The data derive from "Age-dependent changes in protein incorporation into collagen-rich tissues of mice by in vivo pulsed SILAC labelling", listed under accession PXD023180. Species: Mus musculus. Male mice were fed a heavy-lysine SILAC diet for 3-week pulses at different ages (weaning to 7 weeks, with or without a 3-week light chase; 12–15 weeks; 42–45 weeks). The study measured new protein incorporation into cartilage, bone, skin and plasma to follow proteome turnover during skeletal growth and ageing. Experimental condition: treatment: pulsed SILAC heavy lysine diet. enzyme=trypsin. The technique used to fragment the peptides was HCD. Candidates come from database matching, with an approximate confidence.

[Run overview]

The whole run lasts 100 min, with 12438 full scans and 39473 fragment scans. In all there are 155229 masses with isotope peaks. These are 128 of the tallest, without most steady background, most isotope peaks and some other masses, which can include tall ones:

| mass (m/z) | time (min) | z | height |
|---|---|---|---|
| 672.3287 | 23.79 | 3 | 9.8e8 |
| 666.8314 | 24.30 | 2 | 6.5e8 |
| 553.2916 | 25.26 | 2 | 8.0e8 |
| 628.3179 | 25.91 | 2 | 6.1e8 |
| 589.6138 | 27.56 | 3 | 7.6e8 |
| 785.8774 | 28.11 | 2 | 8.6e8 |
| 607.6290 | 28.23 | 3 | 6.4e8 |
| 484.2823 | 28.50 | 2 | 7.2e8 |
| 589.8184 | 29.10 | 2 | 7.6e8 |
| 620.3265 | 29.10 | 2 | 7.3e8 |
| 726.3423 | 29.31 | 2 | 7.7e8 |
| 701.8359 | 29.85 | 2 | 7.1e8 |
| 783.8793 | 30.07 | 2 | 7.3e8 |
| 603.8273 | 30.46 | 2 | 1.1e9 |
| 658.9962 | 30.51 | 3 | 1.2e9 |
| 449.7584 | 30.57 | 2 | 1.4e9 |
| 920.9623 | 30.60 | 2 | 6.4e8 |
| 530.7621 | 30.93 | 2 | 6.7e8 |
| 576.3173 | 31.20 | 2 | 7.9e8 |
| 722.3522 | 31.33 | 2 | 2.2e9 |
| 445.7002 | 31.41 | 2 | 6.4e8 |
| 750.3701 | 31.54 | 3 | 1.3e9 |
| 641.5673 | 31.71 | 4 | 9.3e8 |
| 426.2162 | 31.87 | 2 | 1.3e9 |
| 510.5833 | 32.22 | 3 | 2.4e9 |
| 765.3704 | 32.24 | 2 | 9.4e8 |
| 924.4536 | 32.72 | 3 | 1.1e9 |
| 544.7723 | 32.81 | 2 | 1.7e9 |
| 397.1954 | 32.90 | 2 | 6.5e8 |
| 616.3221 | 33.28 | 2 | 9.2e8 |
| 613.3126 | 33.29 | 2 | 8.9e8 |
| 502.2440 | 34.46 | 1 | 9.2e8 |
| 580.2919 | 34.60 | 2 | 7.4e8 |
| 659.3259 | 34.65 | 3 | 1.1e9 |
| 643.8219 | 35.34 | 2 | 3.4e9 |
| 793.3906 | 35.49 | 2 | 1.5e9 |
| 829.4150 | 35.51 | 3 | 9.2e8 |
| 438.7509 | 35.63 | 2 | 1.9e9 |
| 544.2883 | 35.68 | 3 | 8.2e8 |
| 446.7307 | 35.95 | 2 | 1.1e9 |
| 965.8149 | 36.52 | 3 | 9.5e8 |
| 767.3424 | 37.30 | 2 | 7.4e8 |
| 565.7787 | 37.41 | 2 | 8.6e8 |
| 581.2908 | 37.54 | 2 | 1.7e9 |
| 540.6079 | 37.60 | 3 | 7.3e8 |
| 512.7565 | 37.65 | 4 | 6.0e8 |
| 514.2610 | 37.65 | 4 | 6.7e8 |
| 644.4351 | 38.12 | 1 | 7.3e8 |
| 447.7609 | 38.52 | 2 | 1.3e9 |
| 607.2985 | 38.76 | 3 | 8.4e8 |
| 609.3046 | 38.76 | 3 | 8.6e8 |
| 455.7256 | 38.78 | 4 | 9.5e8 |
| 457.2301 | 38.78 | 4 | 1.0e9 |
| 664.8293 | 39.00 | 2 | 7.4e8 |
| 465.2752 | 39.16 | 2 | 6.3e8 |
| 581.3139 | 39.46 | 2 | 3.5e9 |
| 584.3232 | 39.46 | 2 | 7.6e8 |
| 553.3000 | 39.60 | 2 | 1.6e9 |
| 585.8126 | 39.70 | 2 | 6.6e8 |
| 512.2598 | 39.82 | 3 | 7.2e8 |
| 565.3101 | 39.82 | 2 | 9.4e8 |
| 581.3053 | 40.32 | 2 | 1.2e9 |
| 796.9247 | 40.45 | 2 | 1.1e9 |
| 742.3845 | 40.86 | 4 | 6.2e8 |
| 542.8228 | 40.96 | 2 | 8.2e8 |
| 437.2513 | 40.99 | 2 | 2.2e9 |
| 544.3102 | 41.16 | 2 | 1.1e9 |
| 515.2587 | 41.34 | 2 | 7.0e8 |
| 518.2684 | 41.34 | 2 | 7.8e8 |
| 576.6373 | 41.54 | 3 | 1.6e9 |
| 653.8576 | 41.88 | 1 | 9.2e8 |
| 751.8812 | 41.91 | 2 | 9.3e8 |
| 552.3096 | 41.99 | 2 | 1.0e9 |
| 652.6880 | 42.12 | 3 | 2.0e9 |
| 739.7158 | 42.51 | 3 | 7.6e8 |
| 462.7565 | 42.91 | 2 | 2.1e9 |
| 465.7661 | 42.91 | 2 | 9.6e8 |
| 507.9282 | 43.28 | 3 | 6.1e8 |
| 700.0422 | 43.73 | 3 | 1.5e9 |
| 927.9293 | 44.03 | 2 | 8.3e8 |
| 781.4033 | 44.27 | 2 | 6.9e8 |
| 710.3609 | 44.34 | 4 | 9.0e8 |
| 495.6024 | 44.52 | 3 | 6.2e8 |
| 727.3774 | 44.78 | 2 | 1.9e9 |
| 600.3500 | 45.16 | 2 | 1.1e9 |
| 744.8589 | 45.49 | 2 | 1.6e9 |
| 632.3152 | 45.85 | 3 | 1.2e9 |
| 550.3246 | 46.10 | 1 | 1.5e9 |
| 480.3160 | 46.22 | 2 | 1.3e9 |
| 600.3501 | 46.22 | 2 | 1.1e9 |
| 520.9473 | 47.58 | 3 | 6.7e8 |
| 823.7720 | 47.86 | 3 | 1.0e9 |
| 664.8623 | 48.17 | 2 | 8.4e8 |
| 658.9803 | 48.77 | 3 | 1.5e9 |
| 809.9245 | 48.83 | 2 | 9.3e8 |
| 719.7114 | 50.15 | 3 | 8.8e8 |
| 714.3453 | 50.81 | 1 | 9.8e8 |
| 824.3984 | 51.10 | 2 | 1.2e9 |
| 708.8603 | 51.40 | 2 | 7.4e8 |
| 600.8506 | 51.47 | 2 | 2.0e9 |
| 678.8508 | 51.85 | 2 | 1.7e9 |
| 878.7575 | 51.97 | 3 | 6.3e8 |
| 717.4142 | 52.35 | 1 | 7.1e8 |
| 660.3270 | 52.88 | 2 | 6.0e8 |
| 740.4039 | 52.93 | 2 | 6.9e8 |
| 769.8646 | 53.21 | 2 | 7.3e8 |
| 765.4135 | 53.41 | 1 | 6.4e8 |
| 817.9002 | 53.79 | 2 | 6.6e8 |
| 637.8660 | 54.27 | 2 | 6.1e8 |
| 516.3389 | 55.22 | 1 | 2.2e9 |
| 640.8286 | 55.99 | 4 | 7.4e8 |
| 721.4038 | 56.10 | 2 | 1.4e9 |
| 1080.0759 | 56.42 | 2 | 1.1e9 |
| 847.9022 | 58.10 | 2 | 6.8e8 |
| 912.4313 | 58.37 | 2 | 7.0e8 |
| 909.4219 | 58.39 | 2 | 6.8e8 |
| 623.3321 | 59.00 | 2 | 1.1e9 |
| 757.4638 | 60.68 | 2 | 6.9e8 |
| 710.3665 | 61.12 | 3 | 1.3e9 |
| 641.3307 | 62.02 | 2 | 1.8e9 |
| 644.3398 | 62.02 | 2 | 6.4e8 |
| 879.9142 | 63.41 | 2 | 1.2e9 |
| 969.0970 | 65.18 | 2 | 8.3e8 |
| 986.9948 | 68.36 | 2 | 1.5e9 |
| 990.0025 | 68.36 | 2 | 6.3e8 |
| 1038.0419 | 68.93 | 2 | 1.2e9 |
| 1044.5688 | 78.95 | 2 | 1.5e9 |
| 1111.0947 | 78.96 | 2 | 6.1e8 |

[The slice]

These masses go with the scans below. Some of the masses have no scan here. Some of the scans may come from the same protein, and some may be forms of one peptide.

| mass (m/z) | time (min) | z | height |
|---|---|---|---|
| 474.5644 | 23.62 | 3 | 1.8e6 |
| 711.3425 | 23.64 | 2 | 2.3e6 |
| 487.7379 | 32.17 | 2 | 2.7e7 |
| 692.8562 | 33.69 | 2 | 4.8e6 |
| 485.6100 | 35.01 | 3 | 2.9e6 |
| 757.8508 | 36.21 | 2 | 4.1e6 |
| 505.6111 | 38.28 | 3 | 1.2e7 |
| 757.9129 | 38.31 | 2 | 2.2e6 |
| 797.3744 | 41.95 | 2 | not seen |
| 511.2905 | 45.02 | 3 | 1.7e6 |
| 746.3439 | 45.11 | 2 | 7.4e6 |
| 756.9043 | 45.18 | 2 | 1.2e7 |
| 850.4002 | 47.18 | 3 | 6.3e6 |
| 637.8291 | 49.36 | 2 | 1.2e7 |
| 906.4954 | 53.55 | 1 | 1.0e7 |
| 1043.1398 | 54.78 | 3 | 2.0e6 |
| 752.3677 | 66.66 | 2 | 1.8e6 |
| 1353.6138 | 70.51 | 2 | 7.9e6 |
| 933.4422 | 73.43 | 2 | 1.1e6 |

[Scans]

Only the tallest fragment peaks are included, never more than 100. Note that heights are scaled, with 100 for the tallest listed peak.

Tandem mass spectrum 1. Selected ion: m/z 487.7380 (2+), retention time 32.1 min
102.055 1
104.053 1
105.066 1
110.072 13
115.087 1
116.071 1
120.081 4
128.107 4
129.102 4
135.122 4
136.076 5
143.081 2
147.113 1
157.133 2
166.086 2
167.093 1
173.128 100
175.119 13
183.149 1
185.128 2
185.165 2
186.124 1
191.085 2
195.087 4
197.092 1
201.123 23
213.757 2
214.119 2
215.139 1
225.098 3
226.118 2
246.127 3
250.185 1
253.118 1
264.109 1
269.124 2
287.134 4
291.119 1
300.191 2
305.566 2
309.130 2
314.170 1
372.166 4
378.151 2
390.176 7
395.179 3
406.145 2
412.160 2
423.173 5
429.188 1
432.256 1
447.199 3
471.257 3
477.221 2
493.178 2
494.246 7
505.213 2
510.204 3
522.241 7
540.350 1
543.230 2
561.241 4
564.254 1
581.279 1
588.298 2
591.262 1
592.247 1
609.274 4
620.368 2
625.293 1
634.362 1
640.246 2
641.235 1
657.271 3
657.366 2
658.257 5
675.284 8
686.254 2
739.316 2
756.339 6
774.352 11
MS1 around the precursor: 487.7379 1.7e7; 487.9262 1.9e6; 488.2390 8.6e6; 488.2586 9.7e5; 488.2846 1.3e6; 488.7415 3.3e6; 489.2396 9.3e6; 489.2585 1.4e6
Rank 1: SIVNNGHSF
Confidence: 0.99
What each peak is: {"166.086": "y1 +F", "253.118": "y2 +S", "390.176": "y3 +H", "447.199": "y4 +G", "561.241": "y5 +N", "675.284": "y6 +N", "774.352": "y7 +V", "201.123": "b2 +SI", "300.191": "b3 +V", "372.166": "y3-H2O", "429.188": "y4-H2O", "543.230": "y5-H2O", "657.271": "y6-H2O", "658.257": "y6-NH3", "756.339": "y7-H2O", "173.128": "a2", "167.093": "int. GH-CO", "186.124": "int. VN-CO", "195.087": "int. GH", "214.119": "int. VN", "225.098": "int. HS", "309.130": "int. NGH", "423.173": "int. NNGH", "110.072": "immonium H", "120.081": "immonium F"}

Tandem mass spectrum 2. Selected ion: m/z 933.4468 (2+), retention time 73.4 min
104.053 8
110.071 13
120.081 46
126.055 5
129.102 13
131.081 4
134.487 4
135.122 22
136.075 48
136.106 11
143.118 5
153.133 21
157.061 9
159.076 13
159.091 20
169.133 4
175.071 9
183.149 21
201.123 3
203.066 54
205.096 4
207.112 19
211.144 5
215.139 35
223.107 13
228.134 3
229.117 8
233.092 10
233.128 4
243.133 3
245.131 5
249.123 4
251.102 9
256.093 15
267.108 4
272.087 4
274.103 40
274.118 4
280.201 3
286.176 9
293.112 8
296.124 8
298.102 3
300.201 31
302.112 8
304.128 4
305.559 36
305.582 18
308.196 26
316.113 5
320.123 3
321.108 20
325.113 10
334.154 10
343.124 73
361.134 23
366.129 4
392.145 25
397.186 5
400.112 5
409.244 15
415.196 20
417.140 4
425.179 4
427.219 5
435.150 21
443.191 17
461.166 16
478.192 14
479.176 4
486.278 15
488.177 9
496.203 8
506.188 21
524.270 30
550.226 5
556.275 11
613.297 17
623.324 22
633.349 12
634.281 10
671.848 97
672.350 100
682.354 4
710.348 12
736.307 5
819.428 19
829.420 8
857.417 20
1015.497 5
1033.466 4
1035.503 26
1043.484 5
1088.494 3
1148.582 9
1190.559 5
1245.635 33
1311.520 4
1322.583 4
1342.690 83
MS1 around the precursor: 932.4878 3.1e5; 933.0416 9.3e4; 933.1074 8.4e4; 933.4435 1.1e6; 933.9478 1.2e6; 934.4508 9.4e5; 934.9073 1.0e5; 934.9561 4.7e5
Rank 1: SDASYPPITDWFWFK(+6)
Confidence: 0.99
What each peak is: {"153.133": "y1 +K(+6)", "300.201": "y2 +F", "486.278": "y3 +W", "633.349": "y4 +F", "819.428": "y5 +W", "1035.503": "y7 +TD", "1148.582": "y8 +I", "1245.635": "y9 +P", "623.324": "y9^2", "1342.690": "y10 +P", "671.848": "y10^2", "203.066": "b2 +SD", "274.103": "b3 +A", "361.134": "b4 +S", "135.122": "y1-H2O", "136.106": "y1-NH3", "256.093": "b3-H2O", "343.124": "b4-H2O", "506.188": "b5-H2O", "175.071": "a2", "131.081": "int. AS-CO", "159.076": "int. AS", "183.149": "int. PI-CO", "211.144": "int. PI", "215.139": "int. IT", "223.107": "int. SY-CO", "233.092": "int. SY-H2O", "251.102": "int. SY", "274.118": "int. DW-CO", "302.112": "int. DW", "308.196": "int. PPI", "334.154": "int. WF", "409.244": "int. PPIT", "427.219": "int. PITD", "524.270": "int. PPITD", "550.226": "int. TDWF", "613.297": "int. PITDW", "710.348": "int. PPITDW", "120.081": "immonium F", "136.075": "immonium Y", "159.091": "immonium W", "672.350": "y10^2+i"}

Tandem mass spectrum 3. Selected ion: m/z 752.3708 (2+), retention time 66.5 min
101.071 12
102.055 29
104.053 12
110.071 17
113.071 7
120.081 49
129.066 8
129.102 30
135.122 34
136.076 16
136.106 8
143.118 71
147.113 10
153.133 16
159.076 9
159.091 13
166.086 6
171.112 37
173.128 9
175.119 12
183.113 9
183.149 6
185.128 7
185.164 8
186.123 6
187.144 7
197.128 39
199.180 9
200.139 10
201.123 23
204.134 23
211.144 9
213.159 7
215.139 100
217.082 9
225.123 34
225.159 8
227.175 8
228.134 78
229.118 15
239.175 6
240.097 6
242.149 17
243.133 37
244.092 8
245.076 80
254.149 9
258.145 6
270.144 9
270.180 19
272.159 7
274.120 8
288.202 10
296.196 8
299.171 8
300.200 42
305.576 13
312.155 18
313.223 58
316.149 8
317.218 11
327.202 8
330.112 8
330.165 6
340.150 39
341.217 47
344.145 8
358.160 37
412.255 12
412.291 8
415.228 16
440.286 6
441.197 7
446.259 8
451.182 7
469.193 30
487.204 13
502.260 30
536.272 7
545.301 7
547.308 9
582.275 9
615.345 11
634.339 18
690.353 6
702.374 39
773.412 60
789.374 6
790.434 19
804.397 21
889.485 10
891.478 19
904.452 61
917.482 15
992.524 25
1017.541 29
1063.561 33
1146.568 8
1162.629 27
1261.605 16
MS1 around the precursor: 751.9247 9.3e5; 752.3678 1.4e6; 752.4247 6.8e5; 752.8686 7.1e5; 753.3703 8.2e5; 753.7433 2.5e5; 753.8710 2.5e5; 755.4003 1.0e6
Rank 1: ELDELMASLSDFK(+6)
Confidence: 0.99
What each peak is: {"153.133": "y1 +K(+6)", "300.200": "y2 +F", "415.228": "y3 +D", "502.260": "y4 +S", "615.345": "y5 +L", "702.374": "y6 +S", "773.412": "y7 +A", "904.452": "y8 +M", "1017.541": "y9 +L", "1146.568": "y10 +E", "1261.605": "y11 +D", "243.133": "b2 +EL", "358.160": "b3 +D", "487.204": "b4 +E", "135.122": "y1-H2O", "136.106": "y1-NH3", "225.123": "b2-H2O", "340.150": "b3-H2O", "469.193": "b4-H2O", "582.275": "b5-H2O", "102.055": "a1", "215.139": "a2", "330.165": "a3", "254.149": "int. ASL-H2O", "272.159": "int. ASL", "316.149": "int. LSD", "104.053": "immonium M", "120.081": "immonium F"}

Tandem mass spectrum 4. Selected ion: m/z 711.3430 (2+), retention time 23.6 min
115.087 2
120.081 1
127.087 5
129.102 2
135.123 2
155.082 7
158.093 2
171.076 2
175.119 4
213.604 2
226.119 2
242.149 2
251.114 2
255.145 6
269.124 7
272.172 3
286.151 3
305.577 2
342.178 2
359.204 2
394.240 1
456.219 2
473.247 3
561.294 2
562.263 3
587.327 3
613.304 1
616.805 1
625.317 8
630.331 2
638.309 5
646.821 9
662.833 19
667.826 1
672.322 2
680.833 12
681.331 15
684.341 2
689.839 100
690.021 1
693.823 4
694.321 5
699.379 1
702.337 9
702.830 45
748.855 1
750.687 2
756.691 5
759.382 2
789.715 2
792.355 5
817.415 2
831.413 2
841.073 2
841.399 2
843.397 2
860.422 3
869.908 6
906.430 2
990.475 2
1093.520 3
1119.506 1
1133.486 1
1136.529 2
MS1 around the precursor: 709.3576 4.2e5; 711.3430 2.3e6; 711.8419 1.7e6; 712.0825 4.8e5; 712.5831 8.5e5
Rank 1: ERFETER(cit)NSPR
Confidence: 0.90
What each peak is: {"175.119": "y1 +R", "272.172": "y2 +P", "359.204": "y3 +S", "473.247": "y4 +N", "630.331": "y5 +R(cit)", "860.422": "y7 +TE", "1136.529": "y9 +FE", "646.821": "y10^2 +R", "286.151": "b2 +ER", "562.263": "b4 +FE", "792.355": "b6 +TE", "158.093": "y1-NH3", "255.145": "y2-NH3", "342.178": "y3-NH3", "456.219": "y4-NH3", "613.304": "y5-NH3", "843.397": "y7-NH3", "1119.506": "y9-NH3", "638.309": "y10-NH3^2", "269.124": "b2-NH3", "1133.486": "b9-NH3", "702.337": "prec-H2O^2", "702.830": "prec-NH3^2", "120.081": "immonium F"}

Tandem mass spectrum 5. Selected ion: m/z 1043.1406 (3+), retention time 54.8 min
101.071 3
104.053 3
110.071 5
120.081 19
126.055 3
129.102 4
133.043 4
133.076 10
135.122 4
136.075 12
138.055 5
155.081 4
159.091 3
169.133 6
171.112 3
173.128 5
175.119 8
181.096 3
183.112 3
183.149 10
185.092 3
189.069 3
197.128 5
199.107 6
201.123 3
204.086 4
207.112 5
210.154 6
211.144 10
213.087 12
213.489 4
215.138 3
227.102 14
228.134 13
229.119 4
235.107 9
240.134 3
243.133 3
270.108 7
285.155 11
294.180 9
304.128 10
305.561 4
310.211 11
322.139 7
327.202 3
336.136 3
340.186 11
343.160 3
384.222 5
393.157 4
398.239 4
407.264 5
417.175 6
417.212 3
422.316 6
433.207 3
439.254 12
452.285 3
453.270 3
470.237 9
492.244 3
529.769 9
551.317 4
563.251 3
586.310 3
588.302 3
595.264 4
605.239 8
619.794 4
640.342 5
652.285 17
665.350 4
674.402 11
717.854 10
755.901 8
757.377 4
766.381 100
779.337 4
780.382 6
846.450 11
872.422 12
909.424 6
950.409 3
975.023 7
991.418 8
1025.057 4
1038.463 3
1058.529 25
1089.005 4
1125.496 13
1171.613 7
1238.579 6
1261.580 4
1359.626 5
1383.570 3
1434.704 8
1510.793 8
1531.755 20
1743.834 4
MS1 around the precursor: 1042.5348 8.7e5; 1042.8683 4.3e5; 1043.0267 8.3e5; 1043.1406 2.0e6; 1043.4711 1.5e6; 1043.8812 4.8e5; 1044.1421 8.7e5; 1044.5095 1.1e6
Rank 1: MGFGPDPTFSSC(cam)VPDPPVISEEKGPC(cam)YR via the M+1 peak
Confidence: 0.99
What each peak is: {"175.119": "y1 +R", "595.264": "y4 +PC(cam)Y", "652.285": "y5 +G", "780.382": "y6 +K", "909.424": "y7 +E", "1038.463": "y8 +E", "1125.496": "y9 +S", "563.251": "y9^2", "1238.579": "y10 +I", "619.794": "y10^2", "1434.704": "y12 +PV", "717.854": "y12^2", "1531.755": "y13 +P", "766.381": "y13^2", "1743.834": "y15 +PD", "872.422": "y15^2", "1089.005": "y19^2", "1261.580": "y22^2 +PTF", "189.069": "b2 +MG", "336.136": "b3 +F", "393.157": "b4 +G", "605.239": "b6 +PD", "950.409": "b9 +PTF", "1383.570": "b13", "757.377": "y13-H2O^2", "270.108": "int. GPD", "294.180": "int. PPV", "304.128": "int. FSS-H2O", "310.211": "int. PVI", "322.139": "int. FSS", "407.264": "int. PPVI", "417.175": "int. FGPD", "433.207": "int. PTFS", "104.053": "immonium M", "120.081": "immonium F", "133.043": "immonium C(cam)", "136.075": "immonium Y"}

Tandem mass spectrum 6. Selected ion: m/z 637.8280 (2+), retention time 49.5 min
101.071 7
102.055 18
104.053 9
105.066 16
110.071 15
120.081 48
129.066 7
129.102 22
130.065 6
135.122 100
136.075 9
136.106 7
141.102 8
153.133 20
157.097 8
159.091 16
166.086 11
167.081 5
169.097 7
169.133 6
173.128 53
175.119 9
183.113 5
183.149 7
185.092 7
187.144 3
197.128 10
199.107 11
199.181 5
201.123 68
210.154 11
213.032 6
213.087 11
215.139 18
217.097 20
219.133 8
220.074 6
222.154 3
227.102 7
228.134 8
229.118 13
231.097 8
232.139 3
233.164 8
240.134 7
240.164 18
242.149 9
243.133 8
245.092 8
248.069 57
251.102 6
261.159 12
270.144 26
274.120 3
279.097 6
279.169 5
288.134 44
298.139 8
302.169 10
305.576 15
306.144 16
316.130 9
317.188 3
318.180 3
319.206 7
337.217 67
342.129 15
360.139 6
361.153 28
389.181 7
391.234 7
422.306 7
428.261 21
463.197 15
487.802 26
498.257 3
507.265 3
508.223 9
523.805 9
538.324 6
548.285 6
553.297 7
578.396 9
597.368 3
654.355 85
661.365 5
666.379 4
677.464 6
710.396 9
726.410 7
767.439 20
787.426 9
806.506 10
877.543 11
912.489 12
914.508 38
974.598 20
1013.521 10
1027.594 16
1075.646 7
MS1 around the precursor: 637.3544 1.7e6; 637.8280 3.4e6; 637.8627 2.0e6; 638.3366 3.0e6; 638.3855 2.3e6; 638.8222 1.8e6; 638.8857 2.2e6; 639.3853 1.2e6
Rank 1: SC(cam)IFLPEPVGR
Confidence: 0.99
What each peak is: {"175.119": "y1 +R", "232.139": "y2 +G", "428.261": "y4 +PV", "654.355": "y6 +PE", "767.439": "y7 +L", "914.508": "y8 +F", "1027.594": "y9 +I", "248.069": "b2 +SC(cam)", "361.153": "b3 +I", "508.223": "b4 +F", "220.074": "a2", "102.055": "immonium E", "120.081": "immonium F"}

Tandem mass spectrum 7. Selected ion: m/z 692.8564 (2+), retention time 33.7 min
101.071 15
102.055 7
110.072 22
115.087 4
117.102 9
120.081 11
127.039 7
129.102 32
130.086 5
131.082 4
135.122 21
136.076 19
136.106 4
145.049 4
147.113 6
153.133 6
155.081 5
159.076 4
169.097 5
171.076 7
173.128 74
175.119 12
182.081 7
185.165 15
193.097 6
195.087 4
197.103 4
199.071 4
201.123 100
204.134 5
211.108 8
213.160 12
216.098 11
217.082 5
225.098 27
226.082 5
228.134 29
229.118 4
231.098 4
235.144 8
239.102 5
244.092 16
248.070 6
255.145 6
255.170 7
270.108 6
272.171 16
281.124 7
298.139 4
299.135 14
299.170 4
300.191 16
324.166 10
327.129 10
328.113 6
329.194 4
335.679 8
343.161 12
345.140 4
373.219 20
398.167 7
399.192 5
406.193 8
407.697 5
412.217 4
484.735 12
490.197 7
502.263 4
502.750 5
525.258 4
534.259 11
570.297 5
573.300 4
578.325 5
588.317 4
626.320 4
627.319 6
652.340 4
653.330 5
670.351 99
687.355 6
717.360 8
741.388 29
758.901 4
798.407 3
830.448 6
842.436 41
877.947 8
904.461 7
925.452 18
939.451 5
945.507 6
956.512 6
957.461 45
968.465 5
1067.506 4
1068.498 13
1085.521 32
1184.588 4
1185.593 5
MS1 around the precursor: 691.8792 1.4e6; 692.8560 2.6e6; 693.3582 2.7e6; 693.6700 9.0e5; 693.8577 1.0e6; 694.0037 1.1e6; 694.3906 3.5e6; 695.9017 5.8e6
Rank 1: SLVQDTAPAETPR
Confidence: 0.99
What each peak is: {"175.119": "y1 +R", "272.171": "y2 +P", "373.219": "y3 +T", "502.263": "y4 +E", "573.300": "y5 +A", "670.351": "y6 +P", "335.679": "y6^2", "741.388": "y7 +A", "842.436": "y8 +T", "957.461": "y9 +D", "1085.521": "y10 +Q", "1184.588": "y11 +V", "201.123": "b2 +SL", "300.191": "b3 +V", "255.145": "y2-NH3", "652.340": "y6-H2O", "653.330": "y6-NH3", "939.451": "y9-H2O", "1067.506": "y10-H2O", "1068.498": "y10-NH3", "534.259": "y10-H2O^2", "626.320": "b6-H2O", "173.128": "a2", "169.097": "int. AP", "185.165": "int. LV-CO", "199.071": "int. DT-H2O", "213.160": "int. LV", "216.098": "int. QD-CO", "217.082": "int. DT", "228.134": "int. VQ", "231.098": "int. ET", "244.092": "int. QD", "298.139": "int. PAE", "327.129": "int. QDT-H2O", "343.161": "int. VQD", "345.140": "int. QDT", "101.071": "immonium Q", "102.055": "immonium E", "1185.593": "y11+i"}

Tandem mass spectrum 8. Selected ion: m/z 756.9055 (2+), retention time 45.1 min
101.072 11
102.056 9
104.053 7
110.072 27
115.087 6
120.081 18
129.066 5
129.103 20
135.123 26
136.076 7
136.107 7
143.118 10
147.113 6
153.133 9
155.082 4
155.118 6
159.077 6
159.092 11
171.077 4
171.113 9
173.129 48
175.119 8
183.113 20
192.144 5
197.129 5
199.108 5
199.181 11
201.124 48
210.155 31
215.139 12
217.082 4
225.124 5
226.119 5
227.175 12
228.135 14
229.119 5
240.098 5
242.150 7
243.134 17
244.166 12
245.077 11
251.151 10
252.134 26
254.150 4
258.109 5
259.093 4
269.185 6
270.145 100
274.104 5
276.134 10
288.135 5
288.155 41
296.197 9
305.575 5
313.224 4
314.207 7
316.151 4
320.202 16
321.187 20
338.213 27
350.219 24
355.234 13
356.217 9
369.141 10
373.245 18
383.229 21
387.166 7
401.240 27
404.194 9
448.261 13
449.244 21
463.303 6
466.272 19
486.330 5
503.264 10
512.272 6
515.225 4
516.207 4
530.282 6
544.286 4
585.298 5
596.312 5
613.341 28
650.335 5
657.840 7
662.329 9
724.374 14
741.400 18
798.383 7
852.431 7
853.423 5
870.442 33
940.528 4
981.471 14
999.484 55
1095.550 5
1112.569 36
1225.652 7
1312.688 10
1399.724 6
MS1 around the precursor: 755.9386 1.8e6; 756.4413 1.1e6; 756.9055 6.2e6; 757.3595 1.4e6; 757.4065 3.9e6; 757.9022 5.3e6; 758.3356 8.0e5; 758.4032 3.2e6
Rank 1: ISSLLEEQFQQGK(+6)
Confidence: 0.99
What each peak is: {"153.133": "y1 +K(+6)", "210.155": "y2 +G", "338.213": "y3 +Q", "466.272": "y4 +Q", "613.341": "y5 +F", "741.400": "y6 +Q", "870.442": "y7 +E", "999.484": "y8 +E", "1112.569": "y9 +L", "1225.652": "y10 +L", "1312.688": "y11 +S", "1399.724": "y12 +S", "201.124": "b2 +IS", "288.155": "b3 +S", "401.240": "b4 +L", "135.123": "y1-H2O", "136.107": "y1-NH3", "192.144": "y2-H2O", "320.202": "y3-H2O", "321.187": "y3-NH3", "448.261": "y4-H2O", "449.244": "y4-NH3", "596.312": "y5-NH3", "724.374": "y6-NH3", "852.431": "y7-H2O", "853.423": "y7-NH3", "981.471": "y8-H2O", "1095.550": "y9-NH3", "183.113": "b2-H2O", "270.145": "b3-H2O", "383.229": "b4-H2O", "173.129": "a2", "373.245": "a4", "199.181": "int. LL-CO", "215.139": "int. LE-CO", "225.124": "int. LE-H2O", "227.175": "int. LL", "240.098": "int. EQ-H2O", "243.134": "int. LE", "258.109": "int. EQ", "259.093": "int. EE", "276.134": "int. QF", "296.197": "int. SLL-H2O", "314.207": "int. SLL", "356.217": "int. LLE", "404.194": "int. QFQ", "101.072": "immonium Q", "102.056": "immonium E", "120.081": "immonium F"}

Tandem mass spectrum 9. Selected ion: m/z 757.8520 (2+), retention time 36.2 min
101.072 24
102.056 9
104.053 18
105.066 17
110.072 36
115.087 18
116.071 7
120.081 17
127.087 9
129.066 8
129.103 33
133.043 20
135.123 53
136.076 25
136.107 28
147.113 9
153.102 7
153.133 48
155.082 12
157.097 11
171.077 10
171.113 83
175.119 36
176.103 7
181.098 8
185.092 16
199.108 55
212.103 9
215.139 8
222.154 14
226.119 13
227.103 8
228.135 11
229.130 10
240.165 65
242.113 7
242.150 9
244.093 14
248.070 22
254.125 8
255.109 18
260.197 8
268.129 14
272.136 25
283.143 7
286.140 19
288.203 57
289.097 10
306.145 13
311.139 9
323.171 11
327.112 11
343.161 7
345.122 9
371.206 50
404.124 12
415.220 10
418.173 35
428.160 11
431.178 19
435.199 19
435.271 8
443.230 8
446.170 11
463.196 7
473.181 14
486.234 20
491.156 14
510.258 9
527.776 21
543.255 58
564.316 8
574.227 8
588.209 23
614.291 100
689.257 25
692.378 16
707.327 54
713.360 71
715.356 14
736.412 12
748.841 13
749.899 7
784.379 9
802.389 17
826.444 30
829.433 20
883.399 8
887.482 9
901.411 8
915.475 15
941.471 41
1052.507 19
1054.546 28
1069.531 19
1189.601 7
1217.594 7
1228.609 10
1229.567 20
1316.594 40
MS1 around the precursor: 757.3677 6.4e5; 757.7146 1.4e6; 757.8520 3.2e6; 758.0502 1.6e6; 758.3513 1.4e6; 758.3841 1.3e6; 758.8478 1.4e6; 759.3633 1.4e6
Rank 1: TPSC(cam)QDIVAGDMSK(+6)
Confidence: 0.99
What each peak is: {"153.133": "y1 +K(+6)", "240.165": "y2 +S", "371.206": "y3 +M", "486.234": "y4 +D", "543.255": "y5 +G", "614.291": "y6 +A", "713.360": "y7 +V", "826.444": "y8 +I", "941.471": "y9 +D", "1069.531": "y10 +Q", "1229.567": "y11 +C(cam)", "1316.594": "y12 +S", "707.327": "y13^2 +P", "199.108": "b2 +TP", "286.140": "b3 +S", "446.170": "b4 +C(cam)", "574.227": "b5 +Q", "689.257": "b6 +D", "901.411": "b8 +IV", "135.123": "y1-H2O", "136.107": "y1-NH3", "222.154": "y2-H2O", "1052.507": "y10-NH3", "181.098": "b2-H2O", "268.129": "b3-H2O", "428.160": "b4-H2O", "883.399": "b8-H2O", "171.113": "a2", "418.173": "a4", "748.841": "prec-H2O^2", "129.066": "int. AG", "157.097": "int. PS-CO", "185.092": "int. PS", "228.135": "int. VAG", "244.093": "int. QD", "248.070": "int. SC(cam)", "289.097": "int. C(cam)Q", "327.112": "int. PSC(cam)-H2O", "343.161": "int. VAGD", "345.122": "int. PSC(cam)", "404.124": "int. C(cam)QD", "473.181": "int. PSC(cam)Q", "491.156": "int. SC(cam)QD", "588.209": "int. PSC(cam)QD", "101.072": "immonium Q", "104.053": "immonium M", "133.043": "immonium C(cam)"}

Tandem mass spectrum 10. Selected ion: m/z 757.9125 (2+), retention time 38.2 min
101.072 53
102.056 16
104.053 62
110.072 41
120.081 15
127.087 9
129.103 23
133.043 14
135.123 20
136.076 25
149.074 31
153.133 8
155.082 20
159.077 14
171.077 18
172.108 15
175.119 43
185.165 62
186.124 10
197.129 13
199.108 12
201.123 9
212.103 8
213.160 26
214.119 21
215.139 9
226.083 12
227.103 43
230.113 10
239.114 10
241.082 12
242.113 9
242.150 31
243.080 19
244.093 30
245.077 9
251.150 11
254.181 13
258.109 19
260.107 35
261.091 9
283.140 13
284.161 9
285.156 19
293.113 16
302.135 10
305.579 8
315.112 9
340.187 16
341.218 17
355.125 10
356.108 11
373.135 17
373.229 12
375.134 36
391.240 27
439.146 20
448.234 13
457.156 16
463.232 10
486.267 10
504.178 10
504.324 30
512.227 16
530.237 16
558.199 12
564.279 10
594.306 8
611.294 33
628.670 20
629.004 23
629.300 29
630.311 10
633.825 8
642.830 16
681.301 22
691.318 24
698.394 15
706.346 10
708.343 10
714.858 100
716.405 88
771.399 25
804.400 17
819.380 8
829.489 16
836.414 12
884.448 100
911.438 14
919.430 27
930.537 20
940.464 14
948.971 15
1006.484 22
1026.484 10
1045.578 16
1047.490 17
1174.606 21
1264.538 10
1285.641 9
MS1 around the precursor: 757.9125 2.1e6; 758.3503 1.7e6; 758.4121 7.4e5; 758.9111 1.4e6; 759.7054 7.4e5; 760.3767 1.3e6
Rank 1: VLQEDTLPDLHTK(+6)
Confidence: 0.99
What each peak is: {"153.133": "y1 +K(+6)", "254.181": "y2 +T", "391.240": "y3 +H", "504.324": "y4 +L", "716.405": "y6 +PD", "829.489": "y7 +L", "930.537": "y8 +T", "1174.606": "y10 +ED", "213.160": "b2 +VL", "341.218": "b3 +Q", "135.123": "y1-H2O", "373.229": "y3-H2O", "698.394": "y6-H2O", "1285.641": "y11-NH3", "642.830": "y11-H2O^2", "185.165": "a2", "355.125": "int. QED-H2O", "373.135": "int. QED", "463.232": "int. PDLH", "564.279": "int. PDLHT", "101.072": "immonium Q", "102.056": "immonium E", "110.072": "immonium H"}

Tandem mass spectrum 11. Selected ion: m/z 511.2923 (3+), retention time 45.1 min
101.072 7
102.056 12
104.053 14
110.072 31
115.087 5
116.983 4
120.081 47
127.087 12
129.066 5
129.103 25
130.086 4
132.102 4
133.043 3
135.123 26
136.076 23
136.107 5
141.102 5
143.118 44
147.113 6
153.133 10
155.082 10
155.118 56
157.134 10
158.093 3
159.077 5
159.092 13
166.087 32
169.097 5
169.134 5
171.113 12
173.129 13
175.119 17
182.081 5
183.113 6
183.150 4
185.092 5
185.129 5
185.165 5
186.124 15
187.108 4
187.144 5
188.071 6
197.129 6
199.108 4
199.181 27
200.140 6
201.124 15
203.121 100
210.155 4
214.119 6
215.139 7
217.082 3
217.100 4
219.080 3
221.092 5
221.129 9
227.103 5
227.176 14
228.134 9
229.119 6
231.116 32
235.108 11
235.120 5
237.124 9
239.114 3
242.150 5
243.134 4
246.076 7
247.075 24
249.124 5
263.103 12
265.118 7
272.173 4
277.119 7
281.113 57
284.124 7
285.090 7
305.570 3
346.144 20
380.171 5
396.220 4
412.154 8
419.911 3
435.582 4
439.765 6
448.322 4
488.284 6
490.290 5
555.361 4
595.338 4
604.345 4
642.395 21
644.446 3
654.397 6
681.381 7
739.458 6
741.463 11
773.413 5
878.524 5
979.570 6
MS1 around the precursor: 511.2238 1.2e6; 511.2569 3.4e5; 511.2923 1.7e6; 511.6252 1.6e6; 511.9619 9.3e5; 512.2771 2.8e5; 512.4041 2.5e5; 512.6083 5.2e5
Rank 1: GLGPEVTHVSGLLPR
Confidence: 0.99
What each peak is: {"175.119": "y1 +R", "272.173": "y2 +P", "555.361": "y5 +GLL", "642.395": "y6 +S", "741.463": "y7 +V", "878.524": "y8 +H", "439.765": "y8^2", "979.570": "y9 +T", "490.290": "y9^2", "604.345": "y11^2 +EV", "435.582": "y12^3 +P", "681.381": "y13^2 +G", "171.113": "b2 +GL", "228.134": "b3 +G", "158.093": "y1-NH3", "595.338": "y11-H2O^2", "143.118": "a2", "200.140": "a3", "102.056": "immonium E", "110.072": "immonium H"}

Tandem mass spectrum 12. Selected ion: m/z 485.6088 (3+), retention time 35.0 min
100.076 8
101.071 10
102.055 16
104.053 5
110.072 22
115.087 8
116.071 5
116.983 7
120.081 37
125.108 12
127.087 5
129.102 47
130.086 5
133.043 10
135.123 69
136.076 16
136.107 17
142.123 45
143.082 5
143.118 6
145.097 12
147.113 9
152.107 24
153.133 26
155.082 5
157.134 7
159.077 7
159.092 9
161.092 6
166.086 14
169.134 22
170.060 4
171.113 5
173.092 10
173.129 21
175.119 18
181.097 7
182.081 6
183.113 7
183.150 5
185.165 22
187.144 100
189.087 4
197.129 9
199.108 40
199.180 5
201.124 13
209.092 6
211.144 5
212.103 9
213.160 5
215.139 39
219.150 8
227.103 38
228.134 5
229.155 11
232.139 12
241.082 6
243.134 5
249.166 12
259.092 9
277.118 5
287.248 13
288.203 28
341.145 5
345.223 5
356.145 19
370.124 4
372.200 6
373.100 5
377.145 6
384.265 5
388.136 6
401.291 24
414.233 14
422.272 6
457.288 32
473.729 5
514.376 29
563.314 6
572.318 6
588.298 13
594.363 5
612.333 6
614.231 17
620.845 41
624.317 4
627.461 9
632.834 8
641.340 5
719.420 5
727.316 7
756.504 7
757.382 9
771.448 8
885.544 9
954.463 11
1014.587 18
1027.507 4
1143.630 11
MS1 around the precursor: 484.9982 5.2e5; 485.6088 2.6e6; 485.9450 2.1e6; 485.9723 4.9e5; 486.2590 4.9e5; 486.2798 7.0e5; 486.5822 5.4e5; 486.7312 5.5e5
Rank 1: LTPEEEEILNK(+6)K(+6)
Confidence: 0.99
What each peak is: {"153.133": "y1 +K(+6)", "287.248": "y2 +K(+6)", "401.291": "y3 +N", "514.376": "y4 +L", "627.461": "y5 +I", "756.504": "y6 +E", "885.544": "y7 +E", "1014.587": "y8 +E", "1143.630": "y9 +E", "572.318": "y9^2", "620.845": "y10^2 +P", "414.233": "y10^3", "215.139": "b2 +LT", "135.123": "y1-H2O", "136.107": "y1-NH3", "384.265": "y3-NH3", "563.314": "y9-H2O^2", "612.333": "y10-NH3^2", "197.129": "b2-H2O", "187.144": "a2", "356.145": "int. PEE", "370.124": "int. EEE-H2O", "388.136": "int. EEE", "614.231": "int. PEEEE", "727.316": "int. PEEEEI", "102.055": "immonium E"}

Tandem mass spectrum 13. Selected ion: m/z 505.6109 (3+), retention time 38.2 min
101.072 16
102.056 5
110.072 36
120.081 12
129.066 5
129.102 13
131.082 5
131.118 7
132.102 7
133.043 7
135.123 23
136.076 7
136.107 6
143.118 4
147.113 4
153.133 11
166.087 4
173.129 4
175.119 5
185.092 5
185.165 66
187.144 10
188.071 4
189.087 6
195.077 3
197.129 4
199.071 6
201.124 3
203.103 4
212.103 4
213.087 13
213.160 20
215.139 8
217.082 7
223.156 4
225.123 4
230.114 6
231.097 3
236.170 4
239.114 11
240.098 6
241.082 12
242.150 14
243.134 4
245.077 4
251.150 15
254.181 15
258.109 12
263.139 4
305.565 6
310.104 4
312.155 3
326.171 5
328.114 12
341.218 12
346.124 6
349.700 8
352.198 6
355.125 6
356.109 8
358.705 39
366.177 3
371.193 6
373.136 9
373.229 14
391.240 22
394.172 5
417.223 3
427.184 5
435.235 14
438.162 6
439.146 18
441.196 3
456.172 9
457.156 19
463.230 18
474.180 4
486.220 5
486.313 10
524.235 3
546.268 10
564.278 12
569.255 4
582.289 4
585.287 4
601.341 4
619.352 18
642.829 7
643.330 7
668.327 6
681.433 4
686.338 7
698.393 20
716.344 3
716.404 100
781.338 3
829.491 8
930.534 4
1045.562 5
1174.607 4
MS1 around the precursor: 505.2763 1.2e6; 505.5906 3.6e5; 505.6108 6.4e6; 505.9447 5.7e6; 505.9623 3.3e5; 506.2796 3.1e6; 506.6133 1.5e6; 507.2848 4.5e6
The same neutral mass as scan 10, in a different charge state and at about the same time. The peaks in common include scan 10's b3, y1, y2, y3, y6, y7, y8 and y10.
Rank 1: VLQEDTLPDLHTK(+6)
Confidence: 0.99
What each peak is: {"153.133": "y1 +K(+6)", "254.181": "y2 +T", "391.240": "y3 +H", "619.352": "y5 +DL", "716.404": "y6 +P", "358.705": "y6^2", "829.491": "y7 +L", "930.534": "y8 +T", "1045.562": "y9 +D", "1174.607": "y10 +E", "213.160": "b2 +VL", "341.218": "b3 +Q", "585.287": "b5 +ED", "686.338": "b6 +T", "135.123": "y1-H2O", "136.107": "y1-NH3", "236.170": "y2-H2O", "373.229": "y3-H2O", "486.313": "y4-H2O", "601.341": "y5-H2O", "698.393": "y6-H2O", "349.700": "y6-H2O^2", "642.829": "y11-H2O^2", "668.327": "b6-H2O", "185.165": "a2", "185.092": "int. PD-CO", "187.144": "int. TL-CO", "189.087": "int. DT-CO", "197.129": "int. TL-H2O", "199.071": "int. DT-H2O", "213.087": "int. PD", "215.139": "int. TL", "217.082": "int. DT", "223.156": "int. LH-CO", "230.114": "int. QE-CO", "239.114": "int. HT", "240.098": "int. QE-H2O", "242.150": "int. LQ", "245.077": "int. ED", "251.150": "int. LH", "258.109": "int. QE", "326.171": "int. LPD", "328.114": "int. EDT-H2O", "346.124": "int. EDT", "352.198": "int. LHT", "355.125": "int. QED-H2O", "366.177": "int. DLH", "371.193": "int. LQE", "373.136": "int. QED", "463.230": "int. PDLH", "474.180": "int. QEDT", "486.220": "int. LQED", "564.278": "int. PDLHT", "101.072": "immonium Q", "102.056": "immonium E", "110.072": "immonium H", "643.330": "y11-H2O^2+i"}

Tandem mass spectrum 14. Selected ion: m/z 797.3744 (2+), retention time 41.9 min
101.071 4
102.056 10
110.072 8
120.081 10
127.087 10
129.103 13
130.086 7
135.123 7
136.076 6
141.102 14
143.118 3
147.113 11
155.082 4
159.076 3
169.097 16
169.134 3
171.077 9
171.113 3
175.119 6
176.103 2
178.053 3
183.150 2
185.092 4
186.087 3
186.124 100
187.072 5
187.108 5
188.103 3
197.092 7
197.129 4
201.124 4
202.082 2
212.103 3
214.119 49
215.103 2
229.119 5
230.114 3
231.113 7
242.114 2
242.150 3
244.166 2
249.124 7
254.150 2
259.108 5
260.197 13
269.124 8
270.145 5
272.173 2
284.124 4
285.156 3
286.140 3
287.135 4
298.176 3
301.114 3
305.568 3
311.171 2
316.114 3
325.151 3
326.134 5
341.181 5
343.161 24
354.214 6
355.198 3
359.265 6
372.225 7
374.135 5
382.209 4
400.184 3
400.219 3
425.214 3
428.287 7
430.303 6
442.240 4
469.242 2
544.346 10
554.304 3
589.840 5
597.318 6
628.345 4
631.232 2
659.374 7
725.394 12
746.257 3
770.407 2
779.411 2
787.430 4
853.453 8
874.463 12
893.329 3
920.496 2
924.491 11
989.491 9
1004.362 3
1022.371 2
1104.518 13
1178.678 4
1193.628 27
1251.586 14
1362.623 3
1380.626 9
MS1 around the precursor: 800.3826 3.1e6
Rank 1: NVEFDDSQDNAVLK
Confidence: 0.99
What each peak is: {"147.113": "y1 +K", "260.197": "y2 +L", "359.265": "y3 +V", "430.303": "y4 +A", "544.346": "y5 +N", "659.374": "y6 +D", "787.430": "y7 +Q", "874.463": "y8 +S", "989.491": "y9 +D", "1104.518": "y10 +D", "1251.586": "y11 +F", "1380.626": "y12 +E", "214.119": "b2 +NV", "343.161": "b3 +E", "129.103": "y1-H2O", "130.086": "y1-NH3", "770.407": "y7-NH3", "1362.623": "y12-H2O", "197.092": "b2-NH3", "325.151": "b3-H2O", "326.134": "b3-NH3", "186.124": "a2", "143.118": "int. AV-CO", "171.113": "int. AV", "186.087": "int. NA", "201.124": "int. VE-CO", "229.119": "int. VE", "285.156": "int. NAV", "301.114": "int. DNA", "400.184": "int. DNAV", "101.071": "immonium Q", "102.056": "immonium E", "120.081": "immonium F"}

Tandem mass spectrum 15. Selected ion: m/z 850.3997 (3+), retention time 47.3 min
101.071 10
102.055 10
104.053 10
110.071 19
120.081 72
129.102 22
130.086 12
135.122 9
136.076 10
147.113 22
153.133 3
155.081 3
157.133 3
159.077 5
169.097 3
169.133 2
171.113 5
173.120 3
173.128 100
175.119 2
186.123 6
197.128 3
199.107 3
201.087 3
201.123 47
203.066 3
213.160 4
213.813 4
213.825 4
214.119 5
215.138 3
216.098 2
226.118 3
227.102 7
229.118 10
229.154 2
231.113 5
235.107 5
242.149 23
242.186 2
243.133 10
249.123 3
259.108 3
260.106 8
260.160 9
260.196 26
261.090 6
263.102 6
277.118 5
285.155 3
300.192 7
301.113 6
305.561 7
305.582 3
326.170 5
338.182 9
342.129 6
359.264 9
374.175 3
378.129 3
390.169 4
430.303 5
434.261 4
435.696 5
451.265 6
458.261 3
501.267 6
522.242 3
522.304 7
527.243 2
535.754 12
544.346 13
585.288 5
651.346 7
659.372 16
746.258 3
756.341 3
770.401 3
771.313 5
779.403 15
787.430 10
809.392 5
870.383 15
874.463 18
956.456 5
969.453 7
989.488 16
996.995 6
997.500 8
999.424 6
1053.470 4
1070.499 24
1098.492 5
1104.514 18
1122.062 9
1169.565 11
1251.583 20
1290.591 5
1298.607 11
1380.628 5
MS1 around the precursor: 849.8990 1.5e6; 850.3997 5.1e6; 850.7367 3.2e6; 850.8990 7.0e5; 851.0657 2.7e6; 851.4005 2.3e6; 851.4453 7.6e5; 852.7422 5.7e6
Against scan 14, the neutral mass is about 955.44 Da heavier. Shared peaks include that scan's y5, y6, y7, y8, y9, y10, y11 and y12. Moved by the same mass: that scan's b2 to 1169.565 (b11 here), b3 to 1298.607 (b12 here).
Rank 1: SIVNNGHSFNVEFDDSQDNAVLK
Confidence: 0.99
What each peak is: {"147.113": "y1 +K", "260.196": "y2 +L", "359.264": "y3 +V", "430.303": "y4 +A", "544.346": "y5 +N", "659.372": "y6 +D", "787.430": "y7 +Q", "874.463": "y8 +S", "989.488": "y9 +D", "1104.514": "y10 +D", "1251.583": "y11 +F", "1380.628": "y12 +E", "201.123": "b2 +SI", "300.192": "b3 +V", "809.392": "b8", "956.456": "b9 +F", "1070.499": "b10 +N", "535.754": "b10^2", "1169.565": "b11 +V", "1298.607": "b12 +E", "129.102": "y1-H2O", "130.086": "y1-NH3", "242.186": "y2-H2O", "770.401": "y7-NH3", "1053.470": "b10-NH3", "527.243": "b10-NH3^2", "173.128": "a2", "171.113": "int. AV", "186.123": "int. VN-CO", "203.066": "int. DS", "213.160": "int. IV", "214.119": "int. VN", "216.098": "int. SQ", "229.118": "int. VE", "235.107": "int. SF", "249.123": "int. EF-CO", "259.108": "int. EF-H2O", "263.102": "int. FD", "277.118": "int. EF", "285.155": "int. NAV", "301.113": "int. DNA", "378.129": "int. FDD", "101.071": "immonium Q", "102.055": "immonium E", "110.071": "immonium H", "120.081": "immonium F"}

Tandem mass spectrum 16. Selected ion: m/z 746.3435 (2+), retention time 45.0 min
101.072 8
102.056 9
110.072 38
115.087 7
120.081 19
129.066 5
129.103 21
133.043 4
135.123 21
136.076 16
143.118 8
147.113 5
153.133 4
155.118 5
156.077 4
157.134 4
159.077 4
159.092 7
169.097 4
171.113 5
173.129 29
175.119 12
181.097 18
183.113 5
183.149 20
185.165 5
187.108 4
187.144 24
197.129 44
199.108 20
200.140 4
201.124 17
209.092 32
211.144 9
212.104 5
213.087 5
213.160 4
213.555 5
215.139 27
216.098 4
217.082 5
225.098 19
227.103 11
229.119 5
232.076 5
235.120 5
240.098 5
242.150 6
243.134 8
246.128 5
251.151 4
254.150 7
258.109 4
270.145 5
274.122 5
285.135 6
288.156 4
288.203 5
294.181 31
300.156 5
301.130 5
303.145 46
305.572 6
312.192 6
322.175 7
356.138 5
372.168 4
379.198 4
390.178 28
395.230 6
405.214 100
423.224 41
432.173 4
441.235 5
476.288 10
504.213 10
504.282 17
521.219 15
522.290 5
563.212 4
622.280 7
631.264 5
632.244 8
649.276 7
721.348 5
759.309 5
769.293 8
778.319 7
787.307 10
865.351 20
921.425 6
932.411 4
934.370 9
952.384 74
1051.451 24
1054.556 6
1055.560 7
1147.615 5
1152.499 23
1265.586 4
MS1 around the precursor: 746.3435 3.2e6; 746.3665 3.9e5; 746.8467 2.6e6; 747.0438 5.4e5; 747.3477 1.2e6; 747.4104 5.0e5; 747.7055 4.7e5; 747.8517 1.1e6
Rank 1: EPITVSSEQMSHF
Confidence: 0.99
What each peak is: {"303.145": "y2 +HF", "390.178": "y3 +S", "521.219": "y4 +M", "649.276": "y5 +Q", "778.319": "y6 +E", "865.351": "y7 +S", "952.384": "y8 +S", "1051.451": "y9 +V", "1152.499": "y10 +T", "1265.586": "y11 +I", "227.103": "b2 +EP", "441.235": "b4 +IT", "285.135": "y2-H2O", "372.168": "y3-H2O", "631.264": "y5-H2O", "632.244": "y5-NH3", "934.370": "y8-H2O", "209.092": "b2-H2O", "322.175": "b3-H2O", "423.224": "b4-H2O", "522.290": "b5-H2O", "102.056": "a1", "199.108": "a2", "312.192": "a3", "270.145": "int. TVS-H2O", "288.156": "int. TVS", "356.138": "int. MSH", "432.173": "int. SSEQ", "101.072": "immonium Q", "110.072": "immonium H", "120.081": "immonium F"}

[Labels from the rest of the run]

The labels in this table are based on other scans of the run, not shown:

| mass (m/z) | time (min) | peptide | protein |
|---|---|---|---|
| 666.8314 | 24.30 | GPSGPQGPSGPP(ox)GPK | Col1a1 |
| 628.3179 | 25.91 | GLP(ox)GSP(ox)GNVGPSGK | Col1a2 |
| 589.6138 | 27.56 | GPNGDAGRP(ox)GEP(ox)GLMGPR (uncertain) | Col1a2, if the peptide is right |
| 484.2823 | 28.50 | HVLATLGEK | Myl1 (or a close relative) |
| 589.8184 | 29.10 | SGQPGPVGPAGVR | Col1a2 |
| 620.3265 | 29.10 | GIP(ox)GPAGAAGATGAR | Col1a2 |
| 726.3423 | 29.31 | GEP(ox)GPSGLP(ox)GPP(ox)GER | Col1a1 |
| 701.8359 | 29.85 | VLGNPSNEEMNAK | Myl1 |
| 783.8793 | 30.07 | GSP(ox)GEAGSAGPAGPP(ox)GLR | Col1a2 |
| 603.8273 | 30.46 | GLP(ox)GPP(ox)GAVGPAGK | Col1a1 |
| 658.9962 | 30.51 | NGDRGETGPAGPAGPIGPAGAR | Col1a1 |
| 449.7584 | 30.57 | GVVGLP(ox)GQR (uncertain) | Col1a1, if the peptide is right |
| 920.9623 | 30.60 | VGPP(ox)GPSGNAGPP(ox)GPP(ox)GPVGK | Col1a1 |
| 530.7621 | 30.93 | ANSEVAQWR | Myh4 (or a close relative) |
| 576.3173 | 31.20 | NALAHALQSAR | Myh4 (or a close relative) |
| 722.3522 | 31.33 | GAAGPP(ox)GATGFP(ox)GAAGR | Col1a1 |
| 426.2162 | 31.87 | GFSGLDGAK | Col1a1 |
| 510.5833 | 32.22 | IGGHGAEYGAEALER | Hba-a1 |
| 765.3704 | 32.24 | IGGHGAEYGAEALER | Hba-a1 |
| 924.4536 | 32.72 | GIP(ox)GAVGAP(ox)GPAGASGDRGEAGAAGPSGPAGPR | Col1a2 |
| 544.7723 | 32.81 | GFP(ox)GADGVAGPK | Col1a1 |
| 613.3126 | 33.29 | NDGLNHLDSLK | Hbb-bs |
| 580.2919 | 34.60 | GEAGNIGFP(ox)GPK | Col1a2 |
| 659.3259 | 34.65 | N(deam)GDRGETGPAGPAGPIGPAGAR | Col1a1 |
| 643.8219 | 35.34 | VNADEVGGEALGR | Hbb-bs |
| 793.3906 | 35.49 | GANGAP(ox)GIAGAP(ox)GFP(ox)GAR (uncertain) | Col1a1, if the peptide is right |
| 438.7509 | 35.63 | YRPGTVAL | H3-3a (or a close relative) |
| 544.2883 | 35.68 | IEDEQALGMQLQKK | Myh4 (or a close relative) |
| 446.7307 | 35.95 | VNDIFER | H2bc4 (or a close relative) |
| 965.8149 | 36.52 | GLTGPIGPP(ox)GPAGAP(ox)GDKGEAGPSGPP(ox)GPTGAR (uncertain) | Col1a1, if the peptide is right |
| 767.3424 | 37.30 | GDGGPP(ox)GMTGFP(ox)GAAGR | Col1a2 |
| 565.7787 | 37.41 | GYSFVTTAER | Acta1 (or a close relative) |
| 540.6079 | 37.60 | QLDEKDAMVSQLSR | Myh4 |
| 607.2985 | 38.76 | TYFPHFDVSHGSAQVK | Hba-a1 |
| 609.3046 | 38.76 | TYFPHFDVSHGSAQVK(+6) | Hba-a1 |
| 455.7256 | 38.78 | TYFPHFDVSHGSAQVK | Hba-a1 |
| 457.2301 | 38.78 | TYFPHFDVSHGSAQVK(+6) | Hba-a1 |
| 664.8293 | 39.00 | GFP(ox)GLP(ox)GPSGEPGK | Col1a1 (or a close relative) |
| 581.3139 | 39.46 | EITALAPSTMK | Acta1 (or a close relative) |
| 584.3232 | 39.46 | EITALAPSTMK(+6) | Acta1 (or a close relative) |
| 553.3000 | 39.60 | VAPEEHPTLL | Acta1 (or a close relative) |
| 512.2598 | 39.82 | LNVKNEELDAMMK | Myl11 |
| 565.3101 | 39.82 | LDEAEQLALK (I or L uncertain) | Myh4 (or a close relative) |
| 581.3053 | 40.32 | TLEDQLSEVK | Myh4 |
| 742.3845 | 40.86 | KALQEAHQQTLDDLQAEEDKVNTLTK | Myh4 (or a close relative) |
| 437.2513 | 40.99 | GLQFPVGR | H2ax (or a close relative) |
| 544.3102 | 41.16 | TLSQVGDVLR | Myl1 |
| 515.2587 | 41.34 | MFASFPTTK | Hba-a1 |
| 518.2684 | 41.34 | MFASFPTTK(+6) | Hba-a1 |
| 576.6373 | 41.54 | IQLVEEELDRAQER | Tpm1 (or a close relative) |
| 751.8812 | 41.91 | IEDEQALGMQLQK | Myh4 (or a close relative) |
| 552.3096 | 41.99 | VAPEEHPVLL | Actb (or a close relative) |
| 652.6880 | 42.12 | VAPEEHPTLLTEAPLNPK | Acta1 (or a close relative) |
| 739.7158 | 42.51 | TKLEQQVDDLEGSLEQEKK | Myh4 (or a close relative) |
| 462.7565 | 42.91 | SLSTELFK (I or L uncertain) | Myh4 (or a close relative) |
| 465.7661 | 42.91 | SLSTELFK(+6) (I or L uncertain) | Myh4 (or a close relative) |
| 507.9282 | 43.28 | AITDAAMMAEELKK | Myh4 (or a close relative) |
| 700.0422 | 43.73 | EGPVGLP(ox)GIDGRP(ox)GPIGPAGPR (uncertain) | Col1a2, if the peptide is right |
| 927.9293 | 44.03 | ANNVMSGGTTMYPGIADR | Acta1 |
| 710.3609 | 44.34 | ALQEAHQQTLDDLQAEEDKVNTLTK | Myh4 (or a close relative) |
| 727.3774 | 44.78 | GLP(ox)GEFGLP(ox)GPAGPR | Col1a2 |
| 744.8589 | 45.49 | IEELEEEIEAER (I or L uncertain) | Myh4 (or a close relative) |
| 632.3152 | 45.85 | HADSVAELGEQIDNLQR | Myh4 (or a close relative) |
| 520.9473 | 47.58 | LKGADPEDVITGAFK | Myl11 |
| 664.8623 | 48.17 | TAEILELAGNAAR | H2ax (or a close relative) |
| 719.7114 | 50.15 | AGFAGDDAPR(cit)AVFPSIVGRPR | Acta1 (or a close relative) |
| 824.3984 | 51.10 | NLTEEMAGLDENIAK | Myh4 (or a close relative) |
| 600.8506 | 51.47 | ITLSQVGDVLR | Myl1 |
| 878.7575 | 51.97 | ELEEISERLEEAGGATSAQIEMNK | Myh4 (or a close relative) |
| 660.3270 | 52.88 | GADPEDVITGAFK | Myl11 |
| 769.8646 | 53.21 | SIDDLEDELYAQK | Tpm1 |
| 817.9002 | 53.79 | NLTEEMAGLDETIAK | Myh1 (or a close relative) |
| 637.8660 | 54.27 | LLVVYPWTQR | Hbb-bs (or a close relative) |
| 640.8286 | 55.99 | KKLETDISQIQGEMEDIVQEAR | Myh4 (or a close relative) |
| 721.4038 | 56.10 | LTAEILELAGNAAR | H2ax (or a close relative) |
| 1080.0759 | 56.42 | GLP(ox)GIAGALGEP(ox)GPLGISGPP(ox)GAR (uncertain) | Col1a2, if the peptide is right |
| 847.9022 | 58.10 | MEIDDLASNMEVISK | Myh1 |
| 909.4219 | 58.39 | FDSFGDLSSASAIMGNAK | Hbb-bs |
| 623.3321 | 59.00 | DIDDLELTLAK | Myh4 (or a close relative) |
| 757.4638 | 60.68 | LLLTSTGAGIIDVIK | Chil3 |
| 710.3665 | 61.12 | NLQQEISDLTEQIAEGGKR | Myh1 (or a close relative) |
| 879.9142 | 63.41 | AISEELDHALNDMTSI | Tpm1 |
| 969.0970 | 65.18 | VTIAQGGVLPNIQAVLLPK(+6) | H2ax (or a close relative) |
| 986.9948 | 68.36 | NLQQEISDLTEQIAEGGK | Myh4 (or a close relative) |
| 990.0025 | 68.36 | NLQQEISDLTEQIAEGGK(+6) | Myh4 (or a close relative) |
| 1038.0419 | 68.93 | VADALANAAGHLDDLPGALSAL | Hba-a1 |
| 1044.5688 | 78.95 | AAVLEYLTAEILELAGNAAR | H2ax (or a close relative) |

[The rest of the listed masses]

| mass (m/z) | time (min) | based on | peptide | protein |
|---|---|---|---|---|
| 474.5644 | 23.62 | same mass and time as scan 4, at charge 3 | ERFETER(cit)NSPR | Ldb3 |
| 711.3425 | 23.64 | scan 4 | ERFETER(cit)NSPR | Ldb3 |
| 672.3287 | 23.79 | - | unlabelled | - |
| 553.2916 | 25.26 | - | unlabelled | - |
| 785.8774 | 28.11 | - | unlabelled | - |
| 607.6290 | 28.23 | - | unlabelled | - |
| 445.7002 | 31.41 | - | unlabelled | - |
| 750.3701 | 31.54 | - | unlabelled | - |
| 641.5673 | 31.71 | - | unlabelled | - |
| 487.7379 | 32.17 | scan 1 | SIVNNGHSF | Ca2 |
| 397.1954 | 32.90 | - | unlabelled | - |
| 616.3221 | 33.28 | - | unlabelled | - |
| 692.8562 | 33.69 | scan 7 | SLVQDTAPAETPR | Hmox1 |
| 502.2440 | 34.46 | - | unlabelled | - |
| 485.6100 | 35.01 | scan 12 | LTPEEEEILNK(+6)K(+6) | Rps8 |
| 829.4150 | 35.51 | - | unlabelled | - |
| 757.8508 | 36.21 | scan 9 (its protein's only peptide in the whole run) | TPSC(cam)QDIVAGDMSK(+6) | Lsp1 (rests on one peptide) |
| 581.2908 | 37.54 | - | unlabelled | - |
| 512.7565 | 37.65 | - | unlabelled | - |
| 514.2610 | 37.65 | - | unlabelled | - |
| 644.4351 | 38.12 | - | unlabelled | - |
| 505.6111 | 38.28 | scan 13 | VLQEDTLPDLHTK(+6) | Bsg |
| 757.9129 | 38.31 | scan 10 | VLQEDTLPDLHTK(+6) | Bsg |
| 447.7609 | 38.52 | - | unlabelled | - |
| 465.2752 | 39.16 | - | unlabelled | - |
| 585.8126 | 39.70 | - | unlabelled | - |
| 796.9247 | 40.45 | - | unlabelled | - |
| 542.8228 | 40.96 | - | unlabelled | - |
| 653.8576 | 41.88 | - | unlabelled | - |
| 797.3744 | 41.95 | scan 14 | NVEFDDSQDNAVLK | Ca2 |
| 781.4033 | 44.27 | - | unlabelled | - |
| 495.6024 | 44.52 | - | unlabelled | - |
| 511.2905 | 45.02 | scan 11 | GLGPEVTHVSGLLPR | Mmp9 |
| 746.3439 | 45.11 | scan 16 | EPITVSSEQMSHF | Ca2 |
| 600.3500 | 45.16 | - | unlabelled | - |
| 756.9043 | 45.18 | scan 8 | ISSLLEEQFQQGK(+6) | Rps8 |
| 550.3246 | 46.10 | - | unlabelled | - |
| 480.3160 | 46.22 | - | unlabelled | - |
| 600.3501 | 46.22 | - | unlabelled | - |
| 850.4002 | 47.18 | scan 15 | SIVNNGHSFNVEFDDSQDNAVLK | Ca2 |
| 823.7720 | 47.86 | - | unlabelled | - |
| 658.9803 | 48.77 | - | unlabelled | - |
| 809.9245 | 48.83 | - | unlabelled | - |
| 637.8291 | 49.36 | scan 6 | SC(cam)IFLPEPVGR | Bsg |
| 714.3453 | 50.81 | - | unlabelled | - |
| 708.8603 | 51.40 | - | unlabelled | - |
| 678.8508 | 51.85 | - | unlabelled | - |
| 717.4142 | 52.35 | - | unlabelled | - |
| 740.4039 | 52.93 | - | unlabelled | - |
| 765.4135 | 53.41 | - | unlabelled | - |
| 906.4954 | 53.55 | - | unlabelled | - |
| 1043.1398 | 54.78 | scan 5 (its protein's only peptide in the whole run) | MGFGPDPTFSSC(cam)VPDPPVISEEKGPC(cam)YR via the M+1 peak | Ltbp1 (rests on one peptide) |
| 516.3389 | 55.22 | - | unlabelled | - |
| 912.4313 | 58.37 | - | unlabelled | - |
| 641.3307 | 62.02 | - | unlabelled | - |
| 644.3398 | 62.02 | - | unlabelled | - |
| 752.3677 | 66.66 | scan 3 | ELDELMASLSDFK(+6) | Pxn |
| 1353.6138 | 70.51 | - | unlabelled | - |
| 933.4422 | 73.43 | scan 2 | SDASYPPITDWFWFK(+6) | Bsg |
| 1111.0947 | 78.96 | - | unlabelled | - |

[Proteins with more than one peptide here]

- Scans 1, 14, 15 and 16: 4 peptides of Carbonic anhydrase 2 (Ca2, P00920). These scans cover residues 58-80 and 213-225 of its 260 residues.
- Scans 2, 6, 10 and 13: 3 peptides of Basigin (Bsg, P18572). These scans cover residues 177-189, 202-212 and 244-258 of its 389 residues.
- Scans 8 and 12: 2 peptides of Small ribosomal subunit protein eS8 (Rps8, P62242). These scans cover residues 129-140 and 158-170 of its 208 residues.